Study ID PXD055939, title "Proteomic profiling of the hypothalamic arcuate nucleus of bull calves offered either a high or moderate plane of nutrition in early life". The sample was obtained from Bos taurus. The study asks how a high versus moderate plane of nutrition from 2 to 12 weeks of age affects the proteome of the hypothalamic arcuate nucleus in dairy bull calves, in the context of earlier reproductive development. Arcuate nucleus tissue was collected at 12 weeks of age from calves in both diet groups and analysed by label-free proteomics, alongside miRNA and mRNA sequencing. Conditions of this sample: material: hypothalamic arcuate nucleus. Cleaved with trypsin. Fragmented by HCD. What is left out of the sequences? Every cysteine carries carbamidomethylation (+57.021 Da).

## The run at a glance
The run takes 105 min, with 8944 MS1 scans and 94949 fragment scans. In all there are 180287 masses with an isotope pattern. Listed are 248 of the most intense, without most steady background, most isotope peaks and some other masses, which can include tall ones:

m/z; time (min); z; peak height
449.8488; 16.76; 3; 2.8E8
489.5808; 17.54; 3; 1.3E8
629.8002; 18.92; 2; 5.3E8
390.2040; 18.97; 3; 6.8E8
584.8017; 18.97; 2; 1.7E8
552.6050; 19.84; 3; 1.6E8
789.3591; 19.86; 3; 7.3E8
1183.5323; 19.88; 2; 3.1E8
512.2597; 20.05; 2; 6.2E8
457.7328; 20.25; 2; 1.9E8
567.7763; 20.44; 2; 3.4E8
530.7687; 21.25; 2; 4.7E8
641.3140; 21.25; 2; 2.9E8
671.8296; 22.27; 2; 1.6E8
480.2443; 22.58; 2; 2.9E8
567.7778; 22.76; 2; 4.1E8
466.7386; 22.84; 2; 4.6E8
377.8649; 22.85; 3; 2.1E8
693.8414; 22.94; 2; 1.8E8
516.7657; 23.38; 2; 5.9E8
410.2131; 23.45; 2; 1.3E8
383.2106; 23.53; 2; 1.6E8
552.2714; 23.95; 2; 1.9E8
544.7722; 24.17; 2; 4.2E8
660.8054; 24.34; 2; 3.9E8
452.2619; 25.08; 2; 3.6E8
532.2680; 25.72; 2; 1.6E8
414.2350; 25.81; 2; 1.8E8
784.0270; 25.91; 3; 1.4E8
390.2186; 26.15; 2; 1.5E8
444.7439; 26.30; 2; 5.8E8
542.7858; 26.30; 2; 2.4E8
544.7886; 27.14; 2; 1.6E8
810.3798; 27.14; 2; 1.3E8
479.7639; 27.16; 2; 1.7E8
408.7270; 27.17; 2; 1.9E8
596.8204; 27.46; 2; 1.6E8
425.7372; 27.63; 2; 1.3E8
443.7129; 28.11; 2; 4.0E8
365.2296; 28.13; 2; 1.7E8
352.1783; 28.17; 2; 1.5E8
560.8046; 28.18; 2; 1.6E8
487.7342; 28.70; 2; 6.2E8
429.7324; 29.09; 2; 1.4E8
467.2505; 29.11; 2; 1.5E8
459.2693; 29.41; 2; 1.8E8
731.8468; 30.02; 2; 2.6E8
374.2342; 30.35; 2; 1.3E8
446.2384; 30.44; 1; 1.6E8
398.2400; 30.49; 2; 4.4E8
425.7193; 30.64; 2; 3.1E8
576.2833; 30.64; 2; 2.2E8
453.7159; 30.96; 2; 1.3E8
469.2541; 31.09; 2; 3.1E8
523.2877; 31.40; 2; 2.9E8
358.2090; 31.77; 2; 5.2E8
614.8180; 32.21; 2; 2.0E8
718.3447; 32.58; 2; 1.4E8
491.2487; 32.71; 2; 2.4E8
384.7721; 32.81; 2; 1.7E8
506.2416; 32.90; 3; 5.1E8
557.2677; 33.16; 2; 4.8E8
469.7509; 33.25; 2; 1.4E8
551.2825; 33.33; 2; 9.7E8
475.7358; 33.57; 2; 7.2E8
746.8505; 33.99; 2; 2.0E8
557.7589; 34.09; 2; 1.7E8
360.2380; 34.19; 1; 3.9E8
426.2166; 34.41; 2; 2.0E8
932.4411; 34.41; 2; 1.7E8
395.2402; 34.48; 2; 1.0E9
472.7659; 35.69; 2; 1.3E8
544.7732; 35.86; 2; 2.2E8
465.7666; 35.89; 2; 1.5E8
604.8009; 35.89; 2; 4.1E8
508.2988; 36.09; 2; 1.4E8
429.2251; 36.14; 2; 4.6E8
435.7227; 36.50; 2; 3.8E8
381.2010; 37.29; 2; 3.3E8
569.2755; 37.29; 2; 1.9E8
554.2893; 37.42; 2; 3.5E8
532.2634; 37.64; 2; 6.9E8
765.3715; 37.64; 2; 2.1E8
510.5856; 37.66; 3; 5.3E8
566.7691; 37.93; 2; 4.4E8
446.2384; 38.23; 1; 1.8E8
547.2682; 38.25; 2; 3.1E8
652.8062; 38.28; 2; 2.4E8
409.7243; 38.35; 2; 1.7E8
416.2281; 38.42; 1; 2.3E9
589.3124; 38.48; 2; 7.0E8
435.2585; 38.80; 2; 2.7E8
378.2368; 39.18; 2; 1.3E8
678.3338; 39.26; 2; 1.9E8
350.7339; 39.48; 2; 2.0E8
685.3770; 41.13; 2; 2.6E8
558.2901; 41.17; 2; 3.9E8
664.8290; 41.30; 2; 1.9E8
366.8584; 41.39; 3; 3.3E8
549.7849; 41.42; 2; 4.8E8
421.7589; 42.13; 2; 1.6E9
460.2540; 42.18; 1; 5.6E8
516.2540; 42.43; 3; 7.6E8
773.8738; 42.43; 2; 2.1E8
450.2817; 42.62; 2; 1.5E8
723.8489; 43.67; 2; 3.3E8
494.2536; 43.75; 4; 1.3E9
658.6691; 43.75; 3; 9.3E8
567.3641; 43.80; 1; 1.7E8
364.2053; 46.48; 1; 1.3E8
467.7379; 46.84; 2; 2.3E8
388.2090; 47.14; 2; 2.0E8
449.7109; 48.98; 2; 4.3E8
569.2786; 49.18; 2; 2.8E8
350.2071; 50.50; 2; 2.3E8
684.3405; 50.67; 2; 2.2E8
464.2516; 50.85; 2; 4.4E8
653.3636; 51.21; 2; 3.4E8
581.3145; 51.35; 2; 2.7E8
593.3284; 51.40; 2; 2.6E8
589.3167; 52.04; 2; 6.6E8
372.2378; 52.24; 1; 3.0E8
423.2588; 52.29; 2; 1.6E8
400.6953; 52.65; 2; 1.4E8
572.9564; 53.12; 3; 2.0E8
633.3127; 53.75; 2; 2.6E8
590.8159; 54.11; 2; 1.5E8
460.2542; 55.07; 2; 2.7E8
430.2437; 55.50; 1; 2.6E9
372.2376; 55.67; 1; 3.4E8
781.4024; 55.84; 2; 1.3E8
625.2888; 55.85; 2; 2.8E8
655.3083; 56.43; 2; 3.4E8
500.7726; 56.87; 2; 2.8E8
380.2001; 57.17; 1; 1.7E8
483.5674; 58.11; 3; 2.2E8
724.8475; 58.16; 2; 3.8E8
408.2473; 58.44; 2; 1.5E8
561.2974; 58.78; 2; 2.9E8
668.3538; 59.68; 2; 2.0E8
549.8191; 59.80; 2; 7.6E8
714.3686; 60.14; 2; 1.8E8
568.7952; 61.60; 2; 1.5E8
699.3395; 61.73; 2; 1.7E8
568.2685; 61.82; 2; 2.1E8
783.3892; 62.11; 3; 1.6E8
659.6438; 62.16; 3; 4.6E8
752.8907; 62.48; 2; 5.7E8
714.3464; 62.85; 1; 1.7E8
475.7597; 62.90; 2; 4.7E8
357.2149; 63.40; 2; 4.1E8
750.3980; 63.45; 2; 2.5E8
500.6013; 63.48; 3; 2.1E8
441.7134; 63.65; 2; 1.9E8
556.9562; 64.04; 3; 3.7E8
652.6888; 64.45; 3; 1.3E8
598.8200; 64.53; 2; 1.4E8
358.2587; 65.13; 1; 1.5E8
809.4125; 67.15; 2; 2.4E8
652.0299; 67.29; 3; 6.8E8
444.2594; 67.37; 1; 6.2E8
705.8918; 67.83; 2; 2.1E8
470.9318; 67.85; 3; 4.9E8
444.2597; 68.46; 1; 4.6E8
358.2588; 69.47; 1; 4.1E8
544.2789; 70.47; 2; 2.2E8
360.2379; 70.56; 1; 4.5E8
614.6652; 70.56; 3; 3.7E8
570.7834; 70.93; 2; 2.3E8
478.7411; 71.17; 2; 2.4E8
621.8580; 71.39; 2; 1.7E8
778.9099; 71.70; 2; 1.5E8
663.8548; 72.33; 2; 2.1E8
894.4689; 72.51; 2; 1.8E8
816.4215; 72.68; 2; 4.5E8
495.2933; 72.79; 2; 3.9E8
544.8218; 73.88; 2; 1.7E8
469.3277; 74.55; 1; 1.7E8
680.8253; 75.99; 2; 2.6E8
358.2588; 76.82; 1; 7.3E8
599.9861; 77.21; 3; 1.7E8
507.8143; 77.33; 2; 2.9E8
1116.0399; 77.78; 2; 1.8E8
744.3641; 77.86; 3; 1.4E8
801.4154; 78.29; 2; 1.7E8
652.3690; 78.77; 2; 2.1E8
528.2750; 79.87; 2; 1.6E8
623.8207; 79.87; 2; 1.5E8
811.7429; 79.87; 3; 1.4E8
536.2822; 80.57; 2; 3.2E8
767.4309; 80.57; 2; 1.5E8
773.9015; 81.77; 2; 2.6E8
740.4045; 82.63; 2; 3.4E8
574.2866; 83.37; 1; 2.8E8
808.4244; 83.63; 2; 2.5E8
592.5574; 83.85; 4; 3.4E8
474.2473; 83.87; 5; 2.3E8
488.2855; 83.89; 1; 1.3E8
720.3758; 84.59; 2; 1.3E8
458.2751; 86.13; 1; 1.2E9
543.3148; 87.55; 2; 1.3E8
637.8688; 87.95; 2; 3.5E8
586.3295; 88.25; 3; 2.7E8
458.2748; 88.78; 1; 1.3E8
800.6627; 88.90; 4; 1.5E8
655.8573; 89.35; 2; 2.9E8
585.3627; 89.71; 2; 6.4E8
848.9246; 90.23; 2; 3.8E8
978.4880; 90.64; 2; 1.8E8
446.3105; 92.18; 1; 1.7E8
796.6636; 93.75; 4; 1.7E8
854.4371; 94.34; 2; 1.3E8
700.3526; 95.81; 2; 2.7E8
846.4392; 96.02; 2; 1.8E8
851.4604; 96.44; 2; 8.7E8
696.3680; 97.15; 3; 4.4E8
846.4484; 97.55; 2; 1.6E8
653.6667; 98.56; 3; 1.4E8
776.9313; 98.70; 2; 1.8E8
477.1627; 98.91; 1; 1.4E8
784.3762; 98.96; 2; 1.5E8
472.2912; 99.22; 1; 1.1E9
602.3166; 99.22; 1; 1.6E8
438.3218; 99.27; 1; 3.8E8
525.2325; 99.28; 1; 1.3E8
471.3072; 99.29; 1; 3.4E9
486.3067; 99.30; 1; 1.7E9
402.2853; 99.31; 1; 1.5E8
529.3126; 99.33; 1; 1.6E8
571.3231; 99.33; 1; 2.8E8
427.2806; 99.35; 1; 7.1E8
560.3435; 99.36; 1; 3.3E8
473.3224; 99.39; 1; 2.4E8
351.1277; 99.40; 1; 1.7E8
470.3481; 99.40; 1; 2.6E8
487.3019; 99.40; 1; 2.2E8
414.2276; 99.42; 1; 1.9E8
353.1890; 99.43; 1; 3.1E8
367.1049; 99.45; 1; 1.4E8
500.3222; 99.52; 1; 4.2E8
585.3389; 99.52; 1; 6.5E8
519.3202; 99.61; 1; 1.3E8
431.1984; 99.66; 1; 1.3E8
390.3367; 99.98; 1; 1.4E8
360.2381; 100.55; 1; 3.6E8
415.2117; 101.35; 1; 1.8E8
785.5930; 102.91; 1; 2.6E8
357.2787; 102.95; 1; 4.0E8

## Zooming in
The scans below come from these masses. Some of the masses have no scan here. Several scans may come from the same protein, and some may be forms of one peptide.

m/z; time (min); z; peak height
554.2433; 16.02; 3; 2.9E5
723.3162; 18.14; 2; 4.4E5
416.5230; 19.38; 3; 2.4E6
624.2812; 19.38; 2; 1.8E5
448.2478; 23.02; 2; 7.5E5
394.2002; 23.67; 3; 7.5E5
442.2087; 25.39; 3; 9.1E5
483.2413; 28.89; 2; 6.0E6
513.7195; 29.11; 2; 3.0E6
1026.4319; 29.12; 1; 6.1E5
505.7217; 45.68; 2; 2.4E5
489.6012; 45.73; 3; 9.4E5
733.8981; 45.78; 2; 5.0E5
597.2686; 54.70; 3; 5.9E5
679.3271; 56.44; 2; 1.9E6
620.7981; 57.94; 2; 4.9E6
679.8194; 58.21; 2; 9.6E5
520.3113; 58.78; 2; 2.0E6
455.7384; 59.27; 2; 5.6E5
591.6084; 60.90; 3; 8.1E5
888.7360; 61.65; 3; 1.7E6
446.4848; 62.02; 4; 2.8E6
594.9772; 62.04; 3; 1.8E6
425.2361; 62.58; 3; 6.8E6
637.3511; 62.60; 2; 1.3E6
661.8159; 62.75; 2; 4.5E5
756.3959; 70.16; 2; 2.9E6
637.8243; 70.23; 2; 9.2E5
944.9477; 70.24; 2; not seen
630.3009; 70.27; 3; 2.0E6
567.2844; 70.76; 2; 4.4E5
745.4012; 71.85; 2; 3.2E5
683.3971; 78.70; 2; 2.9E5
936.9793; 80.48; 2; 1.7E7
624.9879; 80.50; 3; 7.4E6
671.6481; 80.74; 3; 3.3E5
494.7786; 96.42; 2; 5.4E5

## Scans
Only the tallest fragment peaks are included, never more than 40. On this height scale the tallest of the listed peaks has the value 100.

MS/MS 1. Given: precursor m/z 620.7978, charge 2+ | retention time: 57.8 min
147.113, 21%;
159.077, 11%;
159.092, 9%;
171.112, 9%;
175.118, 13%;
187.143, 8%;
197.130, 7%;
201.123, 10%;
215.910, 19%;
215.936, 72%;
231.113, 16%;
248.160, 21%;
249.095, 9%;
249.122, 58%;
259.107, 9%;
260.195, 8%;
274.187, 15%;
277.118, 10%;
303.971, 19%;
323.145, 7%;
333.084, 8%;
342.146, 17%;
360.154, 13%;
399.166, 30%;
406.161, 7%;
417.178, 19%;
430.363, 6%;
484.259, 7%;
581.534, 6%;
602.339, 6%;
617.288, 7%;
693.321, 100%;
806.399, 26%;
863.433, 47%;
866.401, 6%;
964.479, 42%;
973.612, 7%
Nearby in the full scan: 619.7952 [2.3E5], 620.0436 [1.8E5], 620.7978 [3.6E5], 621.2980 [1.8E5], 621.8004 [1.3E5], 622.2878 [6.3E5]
First choice: EFTGLGN(deam)CITK
Estimated confidence: 0.95
Close rivals: none found
Source protein: ADP/ATP translocase 1 (SLC25A4, P02722)
Peak annotations:
y1	147.113
internal TG	159.077
internal GL	171.112
y2	248.160
a2	249.122
b2-H2O	259.107
b2	277.118
internal GN(deam)C	333.084
b3-H2O	360.154
b4-H2O	417.178
y6	693.321
y7	806.399
y8	863.433
y9	964.479

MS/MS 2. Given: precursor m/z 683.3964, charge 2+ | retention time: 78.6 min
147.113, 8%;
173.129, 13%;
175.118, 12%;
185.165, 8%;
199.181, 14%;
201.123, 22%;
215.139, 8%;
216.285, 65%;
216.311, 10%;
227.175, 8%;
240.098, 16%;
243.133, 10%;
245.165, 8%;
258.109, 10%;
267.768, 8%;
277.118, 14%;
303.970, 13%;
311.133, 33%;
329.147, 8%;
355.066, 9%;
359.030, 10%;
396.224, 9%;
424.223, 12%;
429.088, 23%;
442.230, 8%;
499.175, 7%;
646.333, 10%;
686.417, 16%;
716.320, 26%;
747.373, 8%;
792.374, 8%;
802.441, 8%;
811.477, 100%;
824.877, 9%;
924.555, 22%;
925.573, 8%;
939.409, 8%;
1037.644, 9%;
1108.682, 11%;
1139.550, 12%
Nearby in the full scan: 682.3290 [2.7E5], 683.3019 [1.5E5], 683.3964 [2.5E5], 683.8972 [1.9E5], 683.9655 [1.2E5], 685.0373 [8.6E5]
First choice: EQALLPVNNVLR
Estimated confidence: 0.90
Close rivals: none found
Source protein: Myotubularin related protein 6 (MTMR6, A0AAA9S5S3)
Peak annotations:
y1	175.118
b2-H2O	240.098
b2	258.109
b3-H2O	311.133
b3	329.147
b4-H2O	424.223
b4	442.230
y7	811.477
y8	924.555
y9	1037.644
y10	1108.682

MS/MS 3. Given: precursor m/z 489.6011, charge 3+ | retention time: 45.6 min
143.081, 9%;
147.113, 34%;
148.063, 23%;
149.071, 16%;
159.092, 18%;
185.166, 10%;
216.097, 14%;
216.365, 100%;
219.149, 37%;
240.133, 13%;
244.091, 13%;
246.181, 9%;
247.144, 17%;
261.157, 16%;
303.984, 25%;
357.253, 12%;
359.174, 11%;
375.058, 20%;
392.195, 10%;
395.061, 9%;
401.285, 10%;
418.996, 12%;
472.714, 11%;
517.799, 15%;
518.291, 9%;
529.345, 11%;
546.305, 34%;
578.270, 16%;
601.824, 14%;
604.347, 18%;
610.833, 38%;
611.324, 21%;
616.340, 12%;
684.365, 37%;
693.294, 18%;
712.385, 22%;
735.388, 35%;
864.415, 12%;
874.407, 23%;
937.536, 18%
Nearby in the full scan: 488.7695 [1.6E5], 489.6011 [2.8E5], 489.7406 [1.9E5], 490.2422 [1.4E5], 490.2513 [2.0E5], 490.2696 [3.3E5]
First choice: VFEGPPKPEEPLK
Estimated confidence: 0.99
Close rivals: none found
Source protein: Neutral cholesterol ester hydrolase 1 (NCEH1, Q1JQE6)
Peak annotations:
y1	147.113
a2	219.149
b2	247.144
y3	357.253
y9 2+	517.799
y10 2+	546.305
y11-H2O 2+	601.824
y11 2+	610.833
y12 2+	684.365
y6	712.385
y8	937.536

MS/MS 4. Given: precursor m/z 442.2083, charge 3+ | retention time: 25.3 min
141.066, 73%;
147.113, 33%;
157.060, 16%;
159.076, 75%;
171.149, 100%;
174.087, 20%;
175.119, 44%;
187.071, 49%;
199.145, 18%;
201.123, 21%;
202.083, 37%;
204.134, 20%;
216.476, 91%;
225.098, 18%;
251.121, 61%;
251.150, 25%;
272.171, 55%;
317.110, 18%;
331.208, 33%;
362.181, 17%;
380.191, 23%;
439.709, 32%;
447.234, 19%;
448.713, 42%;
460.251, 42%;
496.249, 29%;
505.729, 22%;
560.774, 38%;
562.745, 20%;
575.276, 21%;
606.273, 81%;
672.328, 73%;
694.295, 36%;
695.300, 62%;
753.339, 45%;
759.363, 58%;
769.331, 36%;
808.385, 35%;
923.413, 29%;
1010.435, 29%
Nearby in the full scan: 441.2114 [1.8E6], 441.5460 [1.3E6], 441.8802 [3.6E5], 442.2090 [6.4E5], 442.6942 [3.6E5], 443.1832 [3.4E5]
First choice: GEELHSPDEGVR
Estimated confidence: 0.99
Close rivals: none found
Source protein: Importin 9 (IPO9, G5E567)
Peak annotations:
a2	159.076
y1	175.119
b2	187.071
y3	331.208
internal ELH-H2O	362.181
internal ELH	380.191
y8-H2O 2+	439.709
y8 2+	448.713
y4	460.251
y9-H2O 2+	496.249
y10-H2O 2+	560.774
y5	575.276
y6	672.328
y7	759.363

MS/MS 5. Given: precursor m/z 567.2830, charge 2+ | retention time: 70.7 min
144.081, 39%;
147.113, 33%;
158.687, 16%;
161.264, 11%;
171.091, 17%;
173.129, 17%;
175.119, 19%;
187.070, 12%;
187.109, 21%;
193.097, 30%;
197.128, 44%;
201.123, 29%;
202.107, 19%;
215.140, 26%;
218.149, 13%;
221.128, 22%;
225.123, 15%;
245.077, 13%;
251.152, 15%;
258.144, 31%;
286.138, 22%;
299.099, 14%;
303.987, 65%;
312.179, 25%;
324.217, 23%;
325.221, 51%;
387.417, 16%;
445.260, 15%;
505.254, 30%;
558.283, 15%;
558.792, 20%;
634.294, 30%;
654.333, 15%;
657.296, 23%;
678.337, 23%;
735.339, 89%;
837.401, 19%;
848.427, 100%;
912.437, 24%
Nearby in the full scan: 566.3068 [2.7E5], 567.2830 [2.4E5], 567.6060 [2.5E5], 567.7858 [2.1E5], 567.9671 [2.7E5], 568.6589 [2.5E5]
First choice: DGILTEWSGR
Estimated confidence: 0.99
Close rivals: none found
Source protein: Family with sequence similarity 91 member A1 (FAM91A1, A0AAA9TVP9)
Peak annotations:
y1	175.119
a3	258.144
b3	286.138
y4	505.254
precursor-H2O 2+	558.283
y5	634.294
y6	735.339
y7	848.427

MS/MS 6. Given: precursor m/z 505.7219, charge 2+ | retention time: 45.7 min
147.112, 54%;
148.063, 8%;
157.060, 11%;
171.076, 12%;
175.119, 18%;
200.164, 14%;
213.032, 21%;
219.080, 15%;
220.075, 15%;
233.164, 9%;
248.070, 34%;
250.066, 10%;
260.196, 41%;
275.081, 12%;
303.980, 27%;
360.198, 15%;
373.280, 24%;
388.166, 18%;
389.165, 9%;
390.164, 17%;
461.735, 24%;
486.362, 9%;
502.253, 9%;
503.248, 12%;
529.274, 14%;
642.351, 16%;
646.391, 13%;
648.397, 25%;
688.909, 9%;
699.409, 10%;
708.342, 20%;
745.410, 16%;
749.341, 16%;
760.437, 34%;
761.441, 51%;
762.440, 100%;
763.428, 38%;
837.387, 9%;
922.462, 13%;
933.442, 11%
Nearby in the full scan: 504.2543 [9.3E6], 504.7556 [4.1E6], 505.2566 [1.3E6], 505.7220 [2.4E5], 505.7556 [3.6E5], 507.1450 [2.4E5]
First choice: (ac)-MEGGSFGAGR
Estimated confidence: 0.90
Close rivals: none found
Source protein: Synaptogyrin-3 (SYNGR3, A2VE58)
Peak annotations:
y1	175.119
y4	360.198
y8	708.342
y9	837.387
Looks chimeric with: SCNCLLLK, 2+, precursor 504.25. Ions: y1 147.112, b2 248.070, y2 260.196, y3 373.280, y4 486.362, y5 646.391, y6 760.437

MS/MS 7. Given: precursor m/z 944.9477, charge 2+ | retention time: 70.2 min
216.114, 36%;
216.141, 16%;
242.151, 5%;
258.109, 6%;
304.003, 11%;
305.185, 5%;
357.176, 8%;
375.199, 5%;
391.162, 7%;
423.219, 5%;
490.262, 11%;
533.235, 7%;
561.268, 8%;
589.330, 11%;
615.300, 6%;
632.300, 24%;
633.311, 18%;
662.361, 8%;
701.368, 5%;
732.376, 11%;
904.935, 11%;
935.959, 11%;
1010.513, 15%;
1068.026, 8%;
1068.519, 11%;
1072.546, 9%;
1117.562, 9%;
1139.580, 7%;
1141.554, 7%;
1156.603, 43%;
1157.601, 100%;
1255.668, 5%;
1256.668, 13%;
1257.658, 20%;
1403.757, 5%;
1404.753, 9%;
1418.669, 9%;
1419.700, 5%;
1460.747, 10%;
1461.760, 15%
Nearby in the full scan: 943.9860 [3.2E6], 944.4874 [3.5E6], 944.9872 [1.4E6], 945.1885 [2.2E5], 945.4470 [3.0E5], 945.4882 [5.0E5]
First choice: EGGGGISCVLQDGHVFEK
Estimated confidence: 0.60
Close rivals: none found
Source protein: Oxygen-dependent coproporphyrinogen-III oxidase, mitochondrial (CPOX, E1BKY9), if the peptide is right
Peak annotations:
y3	423.219
precursor-H2O 2+	935.959
y9	1072.546
y12	1418.669
Looks chimeric with: AAVDAGFVPNDLQVGQTGK, 2+, precursor 943.99. Ions: b3 242.151, b4 357.176, y5 490.262, y6 589.330, b7 632.300, y11 1156.603, y12 1255.668

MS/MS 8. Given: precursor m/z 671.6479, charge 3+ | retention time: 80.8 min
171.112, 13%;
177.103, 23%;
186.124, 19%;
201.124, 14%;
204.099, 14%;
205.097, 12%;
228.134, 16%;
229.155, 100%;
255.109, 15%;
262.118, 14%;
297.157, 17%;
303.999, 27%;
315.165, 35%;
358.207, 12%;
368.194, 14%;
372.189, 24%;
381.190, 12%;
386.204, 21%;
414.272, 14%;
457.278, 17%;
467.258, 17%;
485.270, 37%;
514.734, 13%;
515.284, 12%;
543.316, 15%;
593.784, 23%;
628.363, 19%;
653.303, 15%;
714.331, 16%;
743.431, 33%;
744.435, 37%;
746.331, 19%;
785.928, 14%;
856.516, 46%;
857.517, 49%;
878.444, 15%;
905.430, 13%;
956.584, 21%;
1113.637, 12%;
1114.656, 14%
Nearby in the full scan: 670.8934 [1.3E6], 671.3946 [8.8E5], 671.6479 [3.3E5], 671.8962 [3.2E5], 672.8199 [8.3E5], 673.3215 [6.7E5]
First choice: GFGFITFTNPEHASNAM(ox)R
Estimated confidence: 0.60
Close rivals: none found
Source protein: RNA binding motif protein 3 (RBM3, F6RBQ9), if the peptide is right
Peak annotations:
a2	177.103
b2	205.097
b3	262.118
y9 2+	514.734
y13 2+	746.331
Looks chimeric with: LGGSAVISLEGKPL, 2+, precursor 670.89. Ions: b2 171.112, b3 228.134, y2 229.155, b4 315.165, b5 386.204, y4 414.272, b6 485.270, y5 543.316, y7 743.431, y8 856.516

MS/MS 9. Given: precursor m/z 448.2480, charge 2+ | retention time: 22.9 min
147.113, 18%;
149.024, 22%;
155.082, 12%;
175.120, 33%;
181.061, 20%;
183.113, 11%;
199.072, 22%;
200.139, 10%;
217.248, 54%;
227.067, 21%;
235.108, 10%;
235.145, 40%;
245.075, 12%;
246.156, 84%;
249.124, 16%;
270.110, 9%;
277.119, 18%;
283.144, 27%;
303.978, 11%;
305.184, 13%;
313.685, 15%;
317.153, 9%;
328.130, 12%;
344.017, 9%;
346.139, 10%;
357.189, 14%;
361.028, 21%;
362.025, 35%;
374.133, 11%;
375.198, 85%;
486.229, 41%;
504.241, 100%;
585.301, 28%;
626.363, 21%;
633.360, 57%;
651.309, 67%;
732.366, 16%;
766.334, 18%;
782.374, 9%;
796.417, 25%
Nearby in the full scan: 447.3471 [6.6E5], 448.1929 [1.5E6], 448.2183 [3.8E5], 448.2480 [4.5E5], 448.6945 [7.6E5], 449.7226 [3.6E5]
First choice: VYGTAVGTK
Estimated confidence: 0.90
Close rivals: none found
Source protein: Pre-mRNA 3'-end-processing factor FIP1 (FIP1L1, A0AAA9SU47)
Peak annotations:
y1	147.113
a2	235.145
y3	305.184
y7	633.360
y8	796.417

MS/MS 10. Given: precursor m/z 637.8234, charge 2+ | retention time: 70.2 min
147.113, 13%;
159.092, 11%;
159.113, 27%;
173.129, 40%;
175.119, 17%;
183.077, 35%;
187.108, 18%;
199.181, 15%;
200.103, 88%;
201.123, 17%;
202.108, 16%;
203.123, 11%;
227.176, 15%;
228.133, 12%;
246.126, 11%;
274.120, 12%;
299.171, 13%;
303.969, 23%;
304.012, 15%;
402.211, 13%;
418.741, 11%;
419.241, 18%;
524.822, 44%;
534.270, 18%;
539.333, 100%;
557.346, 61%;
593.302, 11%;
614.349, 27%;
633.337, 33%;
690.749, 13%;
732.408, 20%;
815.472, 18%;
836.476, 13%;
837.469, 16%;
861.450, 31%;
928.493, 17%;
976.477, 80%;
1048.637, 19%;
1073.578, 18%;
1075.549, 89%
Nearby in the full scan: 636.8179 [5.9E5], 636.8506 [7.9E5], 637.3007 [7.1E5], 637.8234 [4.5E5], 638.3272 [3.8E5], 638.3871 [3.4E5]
First choice: AQVDEVVDIMR
Estimated confidence: 0.99
Close rivals: none found
Source protein: Vesicle-associated membrane protein 2 (VAMP2, P63026)
Peak annotations:
y1	175.119
b2-NH3	183.077
b2	200.103
internal QV	228.133
b3	299.171
y3	419.241
y4	534.270
y10-H2O 2+	593.302
y5	633.337
y6	732.408
y7	861.450
y8	976.477
y9	1075.549

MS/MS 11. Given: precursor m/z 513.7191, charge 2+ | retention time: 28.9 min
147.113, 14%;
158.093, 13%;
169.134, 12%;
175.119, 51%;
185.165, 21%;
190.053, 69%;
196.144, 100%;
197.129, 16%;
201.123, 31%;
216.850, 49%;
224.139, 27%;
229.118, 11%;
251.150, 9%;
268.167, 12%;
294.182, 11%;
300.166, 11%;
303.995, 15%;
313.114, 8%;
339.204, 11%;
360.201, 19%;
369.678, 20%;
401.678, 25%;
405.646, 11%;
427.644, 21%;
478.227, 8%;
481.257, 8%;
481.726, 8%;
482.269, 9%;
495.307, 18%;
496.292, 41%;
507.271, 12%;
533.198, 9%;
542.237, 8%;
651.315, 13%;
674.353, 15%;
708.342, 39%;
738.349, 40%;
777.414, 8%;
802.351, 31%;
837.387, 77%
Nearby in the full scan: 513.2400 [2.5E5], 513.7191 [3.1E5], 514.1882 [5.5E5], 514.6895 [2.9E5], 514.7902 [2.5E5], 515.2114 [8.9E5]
Relative to scan 6, this peptide measures about 15.99 Da heavier. Recurring here: scan 6's y1, y4, y8 and y9.
First choice: (ac)-M(ox)EGGSFGAGR
Estimated confidence: 0.99
Close rivals: none found
Source protein: Synaptogyrin-3 (SYNGR3, A2VE58)
Peak annotations:
y1-NH3	158.093
y1	175.119
b1	190.053
y4	360.201
y5	507.271
y7	651.315
y8	708.342
y9	837.387

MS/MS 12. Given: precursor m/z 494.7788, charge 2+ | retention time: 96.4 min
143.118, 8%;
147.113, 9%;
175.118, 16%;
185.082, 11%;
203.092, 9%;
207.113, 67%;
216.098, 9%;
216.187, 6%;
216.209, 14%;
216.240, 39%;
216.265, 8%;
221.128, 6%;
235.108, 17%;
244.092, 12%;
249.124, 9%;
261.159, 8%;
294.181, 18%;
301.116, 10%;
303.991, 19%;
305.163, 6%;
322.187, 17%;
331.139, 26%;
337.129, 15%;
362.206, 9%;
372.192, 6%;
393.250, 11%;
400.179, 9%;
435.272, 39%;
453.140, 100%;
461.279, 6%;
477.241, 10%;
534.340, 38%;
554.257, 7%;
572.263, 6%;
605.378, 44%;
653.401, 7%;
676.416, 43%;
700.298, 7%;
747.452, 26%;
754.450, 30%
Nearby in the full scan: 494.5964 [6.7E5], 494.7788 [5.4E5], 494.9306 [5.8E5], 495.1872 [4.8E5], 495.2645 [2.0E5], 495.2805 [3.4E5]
First choice: SFTFIVFK
Estimated confidence: 0.99
Close rivals: none found
Source protein: Carnitine O-palmitoyltransferase 1, muscle isoform (CPT1A, A0A3Q1M507)
Peak annotations:
y1	147.113
a2	207.113
b2	235.108
y2	294.181
internal TFI	362.206
y3	393.250
internal TFIV	461.279
y5	653.401
y6	754.450
Looks chimeric with: NEGVATYAAAVLFR, 3+, precursor 494.60. Ions: y1 175.118, b2 244.092, b3 301.116, y2 322.187, y3 435.272, y4 534.340, b6 572.263, y5 605.378, y6 676.416, y7 747.452

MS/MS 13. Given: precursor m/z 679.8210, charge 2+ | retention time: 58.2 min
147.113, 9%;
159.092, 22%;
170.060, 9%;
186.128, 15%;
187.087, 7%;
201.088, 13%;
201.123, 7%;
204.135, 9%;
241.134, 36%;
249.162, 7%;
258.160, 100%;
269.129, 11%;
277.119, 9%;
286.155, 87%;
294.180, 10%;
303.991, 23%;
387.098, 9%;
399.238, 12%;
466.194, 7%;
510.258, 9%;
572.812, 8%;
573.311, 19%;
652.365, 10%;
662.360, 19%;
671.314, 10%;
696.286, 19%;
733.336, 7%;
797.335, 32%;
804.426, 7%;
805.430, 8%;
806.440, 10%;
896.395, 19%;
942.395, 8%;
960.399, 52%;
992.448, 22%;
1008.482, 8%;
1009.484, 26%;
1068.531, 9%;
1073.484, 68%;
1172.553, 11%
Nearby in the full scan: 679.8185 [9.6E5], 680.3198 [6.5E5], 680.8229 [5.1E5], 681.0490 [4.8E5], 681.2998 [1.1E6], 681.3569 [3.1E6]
First choice: WVIYTTEM(ox)N(deam)GK
Estimated confidence: 0.98
Close rivals: none found
Source protein: NADH dehydrogenase [ubiquinone] 1 alpha subcomplex subunit 12 (NDUFA12, O97725)
Peak annotations:
y1	147.113
imm W	159.092
y2	204.135
a2	258.160
b2	286.155
b3	399.238
y4	466.194
y6	696.286
y7-CH4SO	733.336
y7	797.335
y8-CH4SO	896.395
y8-H2O	942.395
y8	960.399
y9-CH4SO	1009.484
y9	1073.484
y10	1172.553

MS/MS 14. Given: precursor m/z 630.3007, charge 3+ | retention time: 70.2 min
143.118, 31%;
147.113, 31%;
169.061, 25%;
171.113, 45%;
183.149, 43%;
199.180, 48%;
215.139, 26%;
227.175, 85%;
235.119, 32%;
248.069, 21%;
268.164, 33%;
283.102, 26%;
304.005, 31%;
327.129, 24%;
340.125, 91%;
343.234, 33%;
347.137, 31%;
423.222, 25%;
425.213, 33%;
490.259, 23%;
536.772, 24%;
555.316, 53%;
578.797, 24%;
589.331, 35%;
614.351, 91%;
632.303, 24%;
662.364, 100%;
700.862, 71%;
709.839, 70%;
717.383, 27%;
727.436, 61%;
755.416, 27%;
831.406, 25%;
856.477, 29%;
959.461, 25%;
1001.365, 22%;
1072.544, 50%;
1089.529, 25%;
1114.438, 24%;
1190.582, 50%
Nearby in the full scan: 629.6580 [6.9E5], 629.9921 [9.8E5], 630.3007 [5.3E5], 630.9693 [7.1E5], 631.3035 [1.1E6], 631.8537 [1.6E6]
First choice: EGGGGISCVLQDGHVFEK
Estimated confidence: 0.90
Close rivals: none found
Source protein: Oxygen-dependent coproporphyrinogen-III oxidase, mitochondrial (CPOX, E1BKY9)
Peak annotations:
y1	147.113
b2-H2O	169.061
b4-H2O	283.102
b5-H2O	340.125
internal SCV	347.137
y3	423.222
y9 2+	536.772
y12 2+	709.839
y7	831.406
y8	959.461
y9	1072.544

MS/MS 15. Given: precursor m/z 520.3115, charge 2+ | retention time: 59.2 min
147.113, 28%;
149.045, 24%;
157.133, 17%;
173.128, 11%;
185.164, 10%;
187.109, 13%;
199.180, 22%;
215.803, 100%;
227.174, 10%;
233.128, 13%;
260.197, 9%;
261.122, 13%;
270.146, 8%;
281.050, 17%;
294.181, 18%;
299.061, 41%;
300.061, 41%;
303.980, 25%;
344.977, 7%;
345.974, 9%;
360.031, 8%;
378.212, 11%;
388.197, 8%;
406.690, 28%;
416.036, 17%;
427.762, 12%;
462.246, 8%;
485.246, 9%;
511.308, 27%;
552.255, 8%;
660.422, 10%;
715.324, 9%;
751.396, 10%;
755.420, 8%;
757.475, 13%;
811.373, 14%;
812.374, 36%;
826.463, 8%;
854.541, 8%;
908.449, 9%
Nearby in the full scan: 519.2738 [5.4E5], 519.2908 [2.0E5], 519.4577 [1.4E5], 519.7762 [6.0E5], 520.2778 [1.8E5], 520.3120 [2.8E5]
First choice: QGPPSLLLSK
Estimated confidence: 0.90
Close rivals: none found
Source protein: Family with sequence similarity 91 member A1 (FAM91A1, A0AAA9TVP9)
Peak annotations:
y1	147.113
precursor-H2O 2+	511.308
y6	660.422
y7	757.475
y8	854.541

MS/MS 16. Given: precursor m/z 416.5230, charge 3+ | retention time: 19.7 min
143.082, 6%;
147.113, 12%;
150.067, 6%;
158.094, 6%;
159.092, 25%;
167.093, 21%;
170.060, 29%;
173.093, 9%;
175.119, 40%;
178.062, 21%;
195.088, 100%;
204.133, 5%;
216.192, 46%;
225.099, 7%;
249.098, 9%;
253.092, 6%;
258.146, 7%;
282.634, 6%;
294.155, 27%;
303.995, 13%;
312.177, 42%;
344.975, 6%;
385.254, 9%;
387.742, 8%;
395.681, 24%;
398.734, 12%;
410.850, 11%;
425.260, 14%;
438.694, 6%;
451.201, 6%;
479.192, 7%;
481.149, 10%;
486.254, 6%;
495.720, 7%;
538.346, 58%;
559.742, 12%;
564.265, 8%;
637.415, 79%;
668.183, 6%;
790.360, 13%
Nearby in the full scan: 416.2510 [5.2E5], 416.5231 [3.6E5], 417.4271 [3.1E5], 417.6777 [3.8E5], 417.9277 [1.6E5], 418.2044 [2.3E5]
First choice: WAAEPEHDHR
Estimated confidence: 0.99
Close rivals: none found
Source protein: Cytochrome c1, heme protein, mitochondrial (CYC1, P00125)
Peak annotations:
y1-NH3	158.094
imm W	159.092
y1	175.119
y4 2+	282.634
y2	312.177
y6 2+	395.681
precursor-NH3 3+	410.850
y7-H2O 2+	451.201
y8 2+	495.720
y4	564.265
y6	790.360
Looks chimeric with: GHVLLHR, 2+, precursor 416.25. Ions: b2 195.088, b3 294.155, y3 425.260, y4 538.346, y5 637.415

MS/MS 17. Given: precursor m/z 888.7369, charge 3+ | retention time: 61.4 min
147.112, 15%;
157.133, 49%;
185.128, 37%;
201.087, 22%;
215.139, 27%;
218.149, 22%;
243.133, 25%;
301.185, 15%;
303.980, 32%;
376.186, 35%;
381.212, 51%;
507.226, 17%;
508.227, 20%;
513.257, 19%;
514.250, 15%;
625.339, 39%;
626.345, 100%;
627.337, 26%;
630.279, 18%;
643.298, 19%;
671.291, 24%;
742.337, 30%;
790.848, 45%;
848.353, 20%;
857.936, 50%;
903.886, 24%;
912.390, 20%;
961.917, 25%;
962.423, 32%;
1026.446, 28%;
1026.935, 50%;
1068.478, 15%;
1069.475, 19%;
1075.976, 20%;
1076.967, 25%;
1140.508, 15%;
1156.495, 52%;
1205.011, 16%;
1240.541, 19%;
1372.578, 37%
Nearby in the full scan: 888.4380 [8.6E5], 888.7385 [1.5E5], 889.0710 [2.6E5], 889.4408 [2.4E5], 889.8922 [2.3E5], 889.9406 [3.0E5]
First choice: ALAEEVEVQDGPNEDGEM(ox)FMRPGK
Estimated confidence: 0.55
Close rivals: ALAEEVEVQDGPNEDGEMFM(ox)RPGK (0.40)
Localization is not certain.
Source protein: Cytochrome c1, heme protein, mitochondrial (CYC1, P00125)
Peak annotations (first sequence):
y1	147.112
a2	157.133
b2	185.128
y3	301.185
b5	514.250
y14 2+	790.848
y15 2+	848.353
y16-NH3 2+	903.886
y16 2+	912.390
y17 2+	961.917
y17 2+ 13C	962.423
y18 2+	1026.446
y9	1068.478
y9 13C	1069.475
y19 2+	1075.976
y20 2+	1140.508
y21 2+	1205.011
y22 2+	1240.541

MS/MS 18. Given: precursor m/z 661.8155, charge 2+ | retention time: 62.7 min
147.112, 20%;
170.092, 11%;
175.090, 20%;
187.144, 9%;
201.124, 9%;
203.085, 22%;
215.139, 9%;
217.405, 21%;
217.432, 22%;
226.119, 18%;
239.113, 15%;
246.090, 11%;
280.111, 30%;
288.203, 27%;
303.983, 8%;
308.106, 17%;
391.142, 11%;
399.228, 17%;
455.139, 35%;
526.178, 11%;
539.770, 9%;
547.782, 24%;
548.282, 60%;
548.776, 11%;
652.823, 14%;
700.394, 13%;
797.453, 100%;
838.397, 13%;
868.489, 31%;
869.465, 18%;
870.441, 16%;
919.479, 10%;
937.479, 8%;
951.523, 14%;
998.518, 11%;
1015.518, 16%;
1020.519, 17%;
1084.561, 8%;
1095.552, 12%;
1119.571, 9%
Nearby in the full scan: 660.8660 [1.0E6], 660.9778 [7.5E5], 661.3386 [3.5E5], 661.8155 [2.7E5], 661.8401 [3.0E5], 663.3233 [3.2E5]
First choice: CFM(ox)APPVTDLR
Estimated confidence: 0.99
Close rivals: none found
Source protein: Oxygen-dependent coproporphyrinogen-III oxidase, mitochondrial (CPOX, E1BKY9)
Peak annotations:
internal VT	201.124
a2	280.111
y2	288.203
b2	308.106
b3-CH4SO	391.142
y7 2+	399.228
b3	455.139
b4	526.178
y6	700.394
y7	797.453
y8	868.489
y9-CH4SO	951.523
y9	1015.518

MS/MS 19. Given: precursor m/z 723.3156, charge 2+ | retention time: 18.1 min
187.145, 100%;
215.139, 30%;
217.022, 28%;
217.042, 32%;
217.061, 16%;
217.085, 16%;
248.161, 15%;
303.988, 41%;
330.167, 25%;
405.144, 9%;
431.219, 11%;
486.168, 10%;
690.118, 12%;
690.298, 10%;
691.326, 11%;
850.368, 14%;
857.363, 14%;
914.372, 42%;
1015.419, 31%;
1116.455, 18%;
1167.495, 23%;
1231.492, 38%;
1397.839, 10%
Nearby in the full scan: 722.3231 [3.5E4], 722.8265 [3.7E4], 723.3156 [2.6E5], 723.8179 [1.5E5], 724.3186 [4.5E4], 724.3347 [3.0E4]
First choice: TLDTTGCM(ox)SSQTK
Estimated confidence: 0.99
Close rivals: none found
Source protein: Carnitine O-palmitoyltransferase 1, muscle isoform (CPT1A, A0A3Q1M507)
Peak annotations:
a2	187.145
b2	215.139
y2	248.161
b3	330.167
b4	431.219
y8-CH4SO	850.368
y7	857.363
y8	914.372
y9	1015.419
y10	1116.455
y11-CH4SO	1167.495
y11	1231.492

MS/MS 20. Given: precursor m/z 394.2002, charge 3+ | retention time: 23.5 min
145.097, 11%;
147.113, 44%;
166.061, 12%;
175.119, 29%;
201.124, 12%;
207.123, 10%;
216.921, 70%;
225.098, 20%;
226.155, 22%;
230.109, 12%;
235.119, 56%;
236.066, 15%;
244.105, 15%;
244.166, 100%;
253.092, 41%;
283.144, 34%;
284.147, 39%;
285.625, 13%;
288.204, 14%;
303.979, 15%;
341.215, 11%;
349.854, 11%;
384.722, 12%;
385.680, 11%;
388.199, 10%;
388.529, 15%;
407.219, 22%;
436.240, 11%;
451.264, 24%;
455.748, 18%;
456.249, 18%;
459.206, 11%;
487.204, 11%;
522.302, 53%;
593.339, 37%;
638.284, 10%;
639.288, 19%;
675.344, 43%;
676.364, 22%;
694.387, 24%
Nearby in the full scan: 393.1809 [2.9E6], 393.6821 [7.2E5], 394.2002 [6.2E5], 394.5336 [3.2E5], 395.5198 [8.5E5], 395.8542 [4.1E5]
First choice: DHPHTAAYLR
Estimated confidence: 0.99
Close rivals: none found
Source protein: Putative peptidyl-tRNA hydrolase PTRHD1 (PTRHD1, Q3SZ85)
Peak annotations:
y1	175.119
a2	225.098
b4 2+	244.105
b2	253.092
b5-H2O 2+	285.625
y2	288.204
precursor-H2O 3+	388.199
y7-H2O 2+	407.219
y3	451.264
y8-H2O 2+	455.748
y8-H2O 2+ 13C	456.249
a4	459.206
b4	487.204
y4	522.302
y5	593.339
y6	694.387

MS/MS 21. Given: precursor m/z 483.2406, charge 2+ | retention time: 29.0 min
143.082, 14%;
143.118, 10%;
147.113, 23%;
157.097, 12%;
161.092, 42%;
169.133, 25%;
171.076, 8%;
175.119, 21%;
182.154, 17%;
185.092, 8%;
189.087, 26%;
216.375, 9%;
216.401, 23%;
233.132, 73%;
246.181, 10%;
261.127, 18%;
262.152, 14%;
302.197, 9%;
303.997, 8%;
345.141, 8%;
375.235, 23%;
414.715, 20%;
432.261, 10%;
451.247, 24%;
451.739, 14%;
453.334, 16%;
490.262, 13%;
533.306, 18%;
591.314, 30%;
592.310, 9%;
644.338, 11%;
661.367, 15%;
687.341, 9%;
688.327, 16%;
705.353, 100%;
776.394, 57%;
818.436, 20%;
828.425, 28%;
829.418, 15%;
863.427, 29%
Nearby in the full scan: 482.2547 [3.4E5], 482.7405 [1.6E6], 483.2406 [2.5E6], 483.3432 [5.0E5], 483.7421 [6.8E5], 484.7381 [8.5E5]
First choice: M(ox)LNTDLSR
Estimated confidence: 0.99
Close rivals: none found
Source protein: Large ribosomal subunit protein uL4 (RPL4, Q58DW0)
Peak annotations:
y1	175.119
a2	233.132
b2	261.127
y2	262.152
y3	375.235
y4	490.262
y5	591.314
y6-H2O	687.341
y6-NH3	688.327
y6	705.353
y7	818.436
Looks chimeric with: TSDQTWVK, 2+, precursor 482.74. Ions: y1 147.113, b2 189.087, y2 246.181, y3 432.261, y4 533.306, y5 661.367, y6 776.394, y7 863.427

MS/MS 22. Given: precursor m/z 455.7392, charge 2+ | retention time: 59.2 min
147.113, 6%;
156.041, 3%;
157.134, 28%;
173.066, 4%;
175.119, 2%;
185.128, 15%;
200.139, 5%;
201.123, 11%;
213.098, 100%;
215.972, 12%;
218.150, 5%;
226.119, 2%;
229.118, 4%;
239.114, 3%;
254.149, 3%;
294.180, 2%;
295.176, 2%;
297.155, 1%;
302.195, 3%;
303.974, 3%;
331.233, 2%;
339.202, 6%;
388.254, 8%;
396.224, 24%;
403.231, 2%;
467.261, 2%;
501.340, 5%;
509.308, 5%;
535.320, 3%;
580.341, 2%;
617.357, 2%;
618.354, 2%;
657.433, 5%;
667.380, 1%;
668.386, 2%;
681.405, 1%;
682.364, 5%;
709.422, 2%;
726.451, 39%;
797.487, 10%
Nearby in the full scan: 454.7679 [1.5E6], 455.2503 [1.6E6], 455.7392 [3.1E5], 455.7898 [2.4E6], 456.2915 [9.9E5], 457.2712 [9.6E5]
First choice: DIM(ox)IQFK
Estimated confidence: 0.85
Close rivals: none found
Source protein: Cullin-4B (CUL4B, A0AAA9T9F6)
Peak annotations:
y1	147.113
a2	201.123
b2	229.118
y2	294.180
y4	535.320
y5	682.364

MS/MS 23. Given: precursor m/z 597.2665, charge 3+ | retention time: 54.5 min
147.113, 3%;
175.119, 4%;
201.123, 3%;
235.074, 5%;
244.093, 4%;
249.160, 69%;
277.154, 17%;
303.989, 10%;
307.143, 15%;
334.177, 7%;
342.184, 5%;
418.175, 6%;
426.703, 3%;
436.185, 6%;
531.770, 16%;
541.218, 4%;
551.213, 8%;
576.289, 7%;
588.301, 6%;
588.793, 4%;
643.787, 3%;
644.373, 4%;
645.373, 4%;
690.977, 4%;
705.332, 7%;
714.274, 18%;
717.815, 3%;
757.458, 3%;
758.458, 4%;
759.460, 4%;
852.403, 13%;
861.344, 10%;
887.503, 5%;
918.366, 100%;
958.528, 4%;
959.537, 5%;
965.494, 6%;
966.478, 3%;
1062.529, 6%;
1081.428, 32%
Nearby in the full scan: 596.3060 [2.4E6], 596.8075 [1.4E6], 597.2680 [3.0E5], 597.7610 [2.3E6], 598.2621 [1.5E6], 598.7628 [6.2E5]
First choice: no peptide assigned

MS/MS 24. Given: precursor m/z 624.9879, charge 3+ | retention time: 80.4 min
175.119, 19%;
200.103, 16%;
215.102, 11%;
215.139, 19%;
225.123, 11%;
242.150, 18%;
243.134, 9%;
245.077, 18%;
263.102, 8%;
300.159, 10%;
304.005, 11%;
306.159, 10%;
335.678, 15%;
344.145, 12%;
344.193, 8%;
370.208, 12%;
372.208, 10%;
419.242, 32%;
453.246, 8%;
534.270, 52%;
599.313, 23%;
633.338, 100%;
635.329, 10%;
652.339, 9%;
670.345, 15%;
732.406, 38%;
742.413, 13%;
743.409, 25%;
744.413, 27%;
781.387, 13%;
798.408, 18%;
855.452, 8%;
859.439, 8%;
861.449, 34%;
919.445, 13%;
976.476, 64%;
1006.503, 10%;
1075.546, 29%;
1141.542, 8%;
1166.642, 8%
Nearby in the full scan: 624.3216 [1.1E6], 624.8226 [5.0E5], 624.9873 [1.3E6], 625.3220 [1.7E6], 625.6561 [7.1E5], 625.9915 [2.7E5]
Against scan 10, the neutral mass is about 598.31 Da heavier. Shared peaks include that scan's y1, y3, y4, y5, y6, y7, y8 and y9. Moved by the same mass: scan 10's b2 to 798.408 (b7 here).
First choice: LQQTQAQVDEVVDIMR
Estimated confidence: 0.99
Close rivals: none found
Source protein: Vesicle-associated membrane protein 2 (VAMP2, P63026)
Peak annotations:
y1	175.119
internal QA	200.103
internal VD	215.102
b2-NH3	225.123
b2	242.150
internal DE	245.077
y2	306.159
internal VDE	344.145
b3	370.208
y3	419.242
b4-H2O	453.246
y4	534.270
b5	599.313
y5	633.338
b6-H2O	652.339
b6	670.345
y6	732.406
b7-NH3	781.387
b7	798.408
y7	861.449
y8	976.476
y9	1075.546
b10	1141.542

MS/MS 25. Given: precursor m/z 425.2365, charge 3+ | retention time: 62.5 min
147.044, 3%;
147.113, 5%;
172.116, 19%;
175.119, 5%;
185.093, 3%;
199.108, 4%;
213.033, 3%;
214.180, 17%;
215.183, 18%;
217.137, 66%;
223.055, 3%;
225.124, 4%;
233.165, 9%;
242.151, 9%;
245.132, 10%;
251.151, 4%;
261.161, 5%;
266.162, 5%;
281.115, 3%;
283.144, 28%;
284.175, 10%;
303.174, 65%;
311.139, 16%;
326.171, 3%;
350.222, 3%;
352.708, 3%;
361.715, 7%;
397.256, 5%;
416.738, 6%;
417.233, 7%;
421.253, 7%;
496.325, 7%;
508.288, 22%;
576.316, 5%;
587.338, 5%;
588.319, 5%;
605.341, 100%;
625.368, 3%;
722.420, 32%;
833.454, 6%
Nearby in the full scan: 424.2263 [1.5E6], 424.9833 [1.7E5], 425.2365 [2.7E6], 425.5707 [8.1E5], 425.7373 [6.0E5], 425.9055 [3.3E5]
First choice: YFLQPEVLHK
Estimated confidence: 0.99
Close rivals: none found
Source protein: Neutral cholesterol ester hydrolase 1 (NCEH1, Q1JQE6)
Peak annotations:
y1	147.113
y2-H2O	266.162
a2	283.144
y2	284.175
b2	311.139
internal PEV	326.171
internal VLH	350.222
y6-H2O 2+	352.708
y6 2+	361.715
y3	397.256
y7-H2O 2+	416.738
y7-NH3 2+	417.233
y4	496.325
internal PEVLH	576.316
y5	625.368
y6	722.420
y7-NH3	833.454

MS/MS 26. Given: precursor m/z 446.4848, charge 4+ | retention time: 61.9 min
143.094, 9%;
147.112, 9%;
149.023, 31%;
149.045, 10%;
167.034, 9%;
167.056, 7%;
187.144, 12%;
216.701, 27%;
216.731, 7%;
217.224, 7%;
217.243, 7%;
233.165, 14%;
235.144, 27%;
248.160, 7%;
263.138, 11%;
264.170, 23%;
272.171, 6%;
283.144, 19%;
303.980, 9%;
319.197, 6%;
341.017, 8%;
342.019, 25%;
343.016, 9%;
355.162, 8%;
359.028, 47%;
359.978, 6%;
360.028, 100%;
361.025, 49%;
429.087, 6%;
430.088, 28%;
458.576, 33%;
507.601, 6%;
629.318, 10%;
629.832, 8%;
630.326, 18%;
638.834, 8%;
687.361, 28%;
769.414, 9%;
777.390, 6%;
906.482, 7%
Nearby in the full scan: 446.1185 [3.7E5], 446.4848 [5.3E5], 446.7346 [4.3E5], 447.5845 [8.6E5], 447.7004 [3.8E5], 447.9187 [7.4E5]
First choice: VYFPEQIHDVVHATK
Estimated confidence: 0.99
Close rivals: none found
Source protein: Neutral cholesterol ester hydrolase 1 (NCEH1, Q1JQE6)
Peak annotations:
y1	147.112
a2	235.144
y2	248.160
b2	263.138
y3	319.197
internal PEQ	355.162
y12 3+	458.576
y13 3+	507.601
y11-H2O 2+	629.832
y11-NH3 2+	630.326
y11 2+	638.834
y12 2+	687.361
y7	769.414
y8	906.482

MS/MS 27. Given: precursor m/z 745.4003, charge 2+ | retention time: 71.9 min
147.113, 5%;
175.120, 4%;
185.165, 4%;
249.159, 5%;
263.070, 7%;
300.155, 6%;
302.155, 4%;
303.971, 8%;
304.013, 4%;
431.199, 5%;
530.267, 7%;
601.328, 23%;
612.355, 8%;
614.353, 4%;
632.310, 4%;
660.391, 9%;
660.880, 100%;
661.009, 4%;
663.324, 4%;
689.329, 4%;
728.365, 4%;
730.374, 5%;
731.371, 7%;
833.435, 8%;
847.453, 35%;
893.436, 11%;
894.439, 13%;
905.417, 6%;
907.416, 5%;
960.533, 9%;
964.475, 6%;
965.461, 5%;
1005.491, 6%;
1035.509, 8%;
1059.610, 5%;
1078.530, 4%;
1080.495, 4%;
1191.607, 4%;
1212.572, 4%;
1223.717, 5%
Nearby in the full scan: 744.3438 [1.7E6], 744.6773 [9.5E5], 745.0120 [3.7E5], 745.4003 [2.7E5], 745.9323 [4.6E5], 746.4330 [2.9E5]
First choice: MGLEVIPVTSTTNK
Estimated confidence: 0.90
Close rivals: none found
Source protein: Pre-mRNA 3'-end-processing factor FIP1 (FIP1L1, A0AAA9SU47)
Peak annotations:
y1	147.113
b3	302.155
b4	431.199
b5	530.267
y8	847.453
y9	960.533
y10	1059.610
Looks chimeric with: FFDHSGTLVM(ox)DAYEPEISR, 3+, precursor 744.01. Ions: y1 175.120, y5 601.328, y6 730.374, y7 893.436, b8 905.417, y8 964.475

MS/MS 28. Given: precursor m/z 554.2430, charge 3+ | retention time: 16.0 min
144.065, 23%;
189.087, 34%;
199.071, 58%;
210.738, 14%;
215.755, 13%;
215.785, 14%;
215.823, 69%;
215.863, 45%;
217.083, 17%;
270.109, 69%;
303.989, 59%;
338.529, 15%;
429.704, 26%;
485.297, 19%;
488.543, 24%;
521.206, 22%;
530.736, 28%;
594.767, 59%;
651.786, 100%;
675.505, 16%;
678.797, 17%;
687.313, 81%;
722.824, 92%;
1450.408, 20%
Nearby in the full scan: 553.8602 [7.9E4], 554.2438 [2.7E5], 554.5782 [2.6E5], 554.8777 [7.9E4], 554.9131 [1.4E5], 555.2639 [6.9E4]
First choice: DTAANGASDEEDGRPR
Estimated confidence: 0.90
Close rivals: none found
Source protein: Serine incorporator 3 (SERINC3, A4FUZ5)
Peak annotations:
a2	189.087
b2-H2O	199.071
b2	217.083
b3-H2O	270.109
y7 2+	429.704
y4	485.297
y9 2+	530.736
y11 2+	594.767
y12 2+	651.786
y13-NH3 2+	678.797
y13 2+	687.313
y14 2+	722.824

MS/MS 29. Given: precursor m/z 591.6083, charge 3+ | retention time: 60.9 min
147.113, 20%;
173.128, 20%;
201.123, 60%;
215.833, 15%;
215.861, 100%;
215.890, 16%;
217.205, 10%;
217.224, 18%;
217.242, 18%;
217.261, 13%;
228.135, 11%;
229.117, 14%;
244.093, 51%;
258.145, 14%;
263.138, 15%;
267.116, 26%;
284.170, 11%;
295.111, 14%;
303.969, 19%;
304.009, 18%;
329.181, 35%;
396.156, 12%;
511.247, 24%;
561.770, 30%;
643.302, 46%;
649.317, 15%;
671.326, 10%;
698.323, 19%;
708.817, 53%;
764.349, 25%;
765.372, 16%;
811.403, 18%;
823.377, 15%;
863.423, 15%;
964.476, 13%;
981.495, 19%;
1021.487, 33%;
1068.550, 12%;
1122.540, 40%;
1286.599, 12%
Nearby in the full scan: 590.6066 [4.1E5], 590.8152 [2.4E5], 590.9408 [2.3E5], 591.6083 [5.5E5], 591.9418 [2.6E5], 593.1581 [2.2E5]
First choice: GADIMYTGTVDCWRK
Estimated confidence: 0.99
Close rivals: none found
Source protein: ADP/ATP translocase 1 (SLC25A4, P02722)
Peak annotations:
y1	147.113
internal TV-CO	173.128
internal TV	201.123
internal DI	229.117
b3	244.093
internal GTV	258.145
internal MY-CO	267.116
internal MY	295.111
internal MYT	396.156
y8 2+	511.247
y9 2+	561.770
y10 2+	643.302
y4	649.317
y11 2+	708.817
y5	764.349
y12 2+	765.372
y6	863.423
y8	1021.487
y9	1122.540

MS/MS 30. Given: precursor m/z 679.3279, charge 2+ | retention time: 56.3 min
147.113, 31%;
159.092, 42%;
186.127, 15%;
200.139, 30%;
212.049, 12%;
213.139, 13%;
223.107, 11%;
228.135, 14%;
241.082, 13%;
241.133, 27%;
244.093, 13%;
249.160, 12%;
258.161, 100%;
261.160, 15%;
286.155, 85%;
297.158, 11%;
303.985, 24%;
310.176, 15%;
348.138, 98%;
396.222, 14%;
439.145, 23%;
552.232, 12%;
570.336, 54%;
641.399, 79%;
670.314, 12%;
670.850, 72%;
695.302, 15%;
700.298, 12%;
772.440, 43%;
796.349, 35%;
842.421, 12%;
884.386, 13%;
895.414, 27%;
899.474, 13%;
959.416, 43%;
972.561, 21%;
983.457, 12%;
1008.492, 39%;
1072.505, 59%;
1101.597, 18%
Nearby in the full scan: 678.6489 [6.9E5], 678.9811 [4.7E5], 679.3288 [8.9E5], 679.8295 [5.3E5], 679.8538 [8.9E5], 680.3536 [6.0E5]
Compared with scan 13, this peptide measures about 0.99 Da lighter. Recurring here: scan 13's b2 and y1. Moved by the same mass: that scan's y6 to 695.302, y7 to 796.349, y8 to 959.416, y9 to 1072.505.
First choice: WVIYTTEM(ox)NGK
Estimated confidence: 0.99
Close rivals: none found
Source protein: NADH dehydrogenase [ubiquinone] 1 alpha subcomplex subunit 12 (NDUFA12, O97725)
Peak annotations:
y1	147.113
imm W	159.092
a2	258.161
b2	286.155
precursor-H2O 2+	670.314
y6	695.302
y7	796.349
y8-CH4SO	895.414
y8	959.416
y9	1072.505
Looks chimeric with: QEESLMPAQVVK, 2+, precursor 679.85. Ions: y6 641.399, y7 772.440, y9 972.561, y10 1101.597

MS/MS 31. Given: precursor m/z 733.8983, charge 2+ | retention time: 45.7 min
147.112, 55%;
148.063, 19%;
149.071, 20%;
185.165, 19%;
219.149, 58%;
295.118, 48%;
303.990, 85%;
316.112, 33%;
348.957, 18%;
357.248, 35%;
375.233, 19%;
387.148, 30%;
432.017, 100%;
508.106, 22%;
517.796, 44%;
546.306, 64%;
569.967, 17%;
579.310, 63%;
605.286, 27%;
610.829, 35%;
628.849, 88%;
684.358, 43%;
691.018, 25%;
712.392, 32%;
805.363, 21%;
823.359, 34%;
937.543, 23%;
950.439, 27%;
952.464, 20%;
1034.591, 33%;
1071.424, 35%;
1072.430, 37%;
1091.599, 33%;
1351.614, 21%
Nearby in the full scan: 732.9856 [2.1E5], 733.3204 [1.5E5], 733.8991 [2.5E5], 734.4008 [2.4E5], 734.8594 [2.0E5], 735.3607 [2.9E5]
The same neutral mass as scan 3, at another charge and at about the same time. The peaks in common include scan 3's y1, y3, y6, y8, y9 2+, y10 2+, y11 2+ and y12 2+.
First choice: VFEGPPKPEEPLK
Estimated confidence: 0.99
Close rivals: none found
Source protein: Neutral cholesterol ester hydrolase 1 (NCEH1, Q1JQE6)
Peak annotations:
y1	147.112
a2	219.149
y3	357.248
y9 2+	517.796
y10 2+	546.306
y11 2+	610.829
y12 2+	684.358
y6	712.392
y8	937.543
y9	1034.591
y10	1091.599

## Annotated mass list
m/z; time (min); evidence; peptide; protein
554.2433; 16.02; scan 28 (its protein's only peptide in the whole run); DTAANGASDEEDGRPR; SERINC3 (rests on one peptide)
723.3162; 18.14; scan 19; TLDTTGCM(ox)SSQTK; CPT1A
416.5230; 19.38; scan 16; WAAEPEHDHR; CYC1
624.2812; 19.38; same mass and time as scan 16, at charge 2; WAAEPEHDHR; CYC1
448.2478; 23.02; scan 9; VYGTAVGTK; FIP1L1
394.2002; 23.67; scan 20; DHPHTAAYLR; PTRHD1
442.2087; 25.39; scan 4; GEELHSPDEGVR; IPO9
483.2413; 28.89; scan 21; M(ox)LNTDLSR; RPL4
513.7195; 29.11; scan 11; (ac)-M(ox)EGGSFGAGR; SYNGR3
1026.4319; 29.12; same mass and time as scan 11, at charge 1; (ac)-M(ox)EGGSFGAGR; SYNGR3
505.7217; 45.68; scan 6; (ac)-MEGGSFGAGR; SYNGR3
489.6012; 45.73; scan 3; VFEGPPKPEEPLK; NCEH1
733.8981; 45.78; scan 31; VFEGPPKPEEPLK; NCEH1
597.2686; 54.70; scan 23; unlabelled; -
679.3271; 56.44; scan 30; WVIYTTEM(ox)NGK; NDUFA12
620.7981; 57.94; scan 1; EFTGLGN(deam)CITK; SLC25A4
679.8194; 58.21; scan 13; WVIYTTEM(ox)N(deam)GK; NDUFA12
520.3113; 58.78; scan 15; QGPPSLLLSK; FAM91A1
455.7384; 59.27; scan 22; DIM(ox)IQFK; CUL4B
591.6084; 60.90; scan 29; GADIMYTGTVDCWRK; SLC25A4
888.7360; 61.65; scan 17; ALAEEVEVQDGPNEDGEM(ox)FMRPGK (site uncertain); CYC1
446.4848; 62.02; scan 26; VYFPEQIHDVVHATK; NCEH1
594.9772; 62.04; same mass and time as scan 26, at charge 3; VYFPEQIHDVVHATK; NCEH1
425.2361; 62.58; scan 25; YFLQPEVLHK; NCEH1
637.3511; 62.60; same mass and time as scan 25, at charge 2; YFLQPEVLHK; NCEH1
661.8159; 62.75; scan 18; CFM(ox)APPVTDLR; CPOX
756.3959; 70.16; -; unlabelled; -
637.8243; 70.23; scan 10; AQVDEVVDIMR; VAMP2
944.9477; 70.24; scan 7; EGGGGISCVLQDGHVFEK (uncertain); CPOX, if the peptide is right
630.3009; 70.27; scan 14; EGGGGISCVLQDGHVFEK; CPOX
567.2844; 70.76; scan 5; DGILTEWSGR; FAM91A1
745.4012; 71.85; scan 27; MGLEVIPVTSTTNK; FIP1L1
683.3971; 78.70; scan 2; EQALLPVNNVLR; MTMR6
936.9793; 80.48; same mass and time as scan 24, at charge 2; LQQTQAQVDEVVDIMR; VAMP2
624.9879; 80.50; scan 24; LQQTQAQVDEVVDIMR; VAMP2
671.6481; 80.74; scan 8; GFGFITFTNPEHASNAM(ox)R (uncertain); RBM3, if the peptide is right
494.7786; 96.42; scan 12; SFTFIVFK; CPT1A

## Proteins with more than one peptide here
- Scans 1 and 29: 2 peptides of ADP/ATP translocase 1 (SLC25A4, P02722). These scans cover residues 153-163 and 246-260 of its 298 residues.
- Scans 3, 25, 26 and 31: 3 peptides of Neutral cholesterol ester hydrolase 1 (NCEH1, Q1JQE6). These scans cover residues 94-106 and 153-177 of its 408 residues.
- Scans 5 and 15: 2 peptides of Family with sequence similarity 91 member A1 (FAM91A1, A0AAA9TVP9). These scans cover residues 544-553 and 816-825 of its 838 residues.
- Scans 9 and 27: 2 peptides of Pre-mRNA 3'-end-processing factor FIP1 (FIP1L1, A0AAA9SU47). These scans cover residues 128-136 and 198-211 of its 559 residues.
- Scans 10 and 24: 2 peptides of Vesicle-associated membrane protein 2 (VAMP2, P63026). These scans cover residues 32-47 of its 116 residues.
- Scans 12 and 19: 2 peptides of Carnitine O-palmitoyltransferase 1, muscle isoform (CPT1A, A0A3Q1M507). These scans cover residues 90-102 and 456-463 of its 773 residues.
- Scans 14 and 18: 2 peptides of Oxygen-dependent coproporphyrinogen-III oxidase, mitochondrial (CPOX, E1BKY9). These scans cover residues 124-134 and 180-197 of its 449 residues. Scan 7 may belong here too.
- Scans 16 and 17: 2 peptides of Cytochrome c1, heme protein, mitochondrial (CYC1, P00125). These scans cover residues 147-170 and 276-285 of its 325 residues.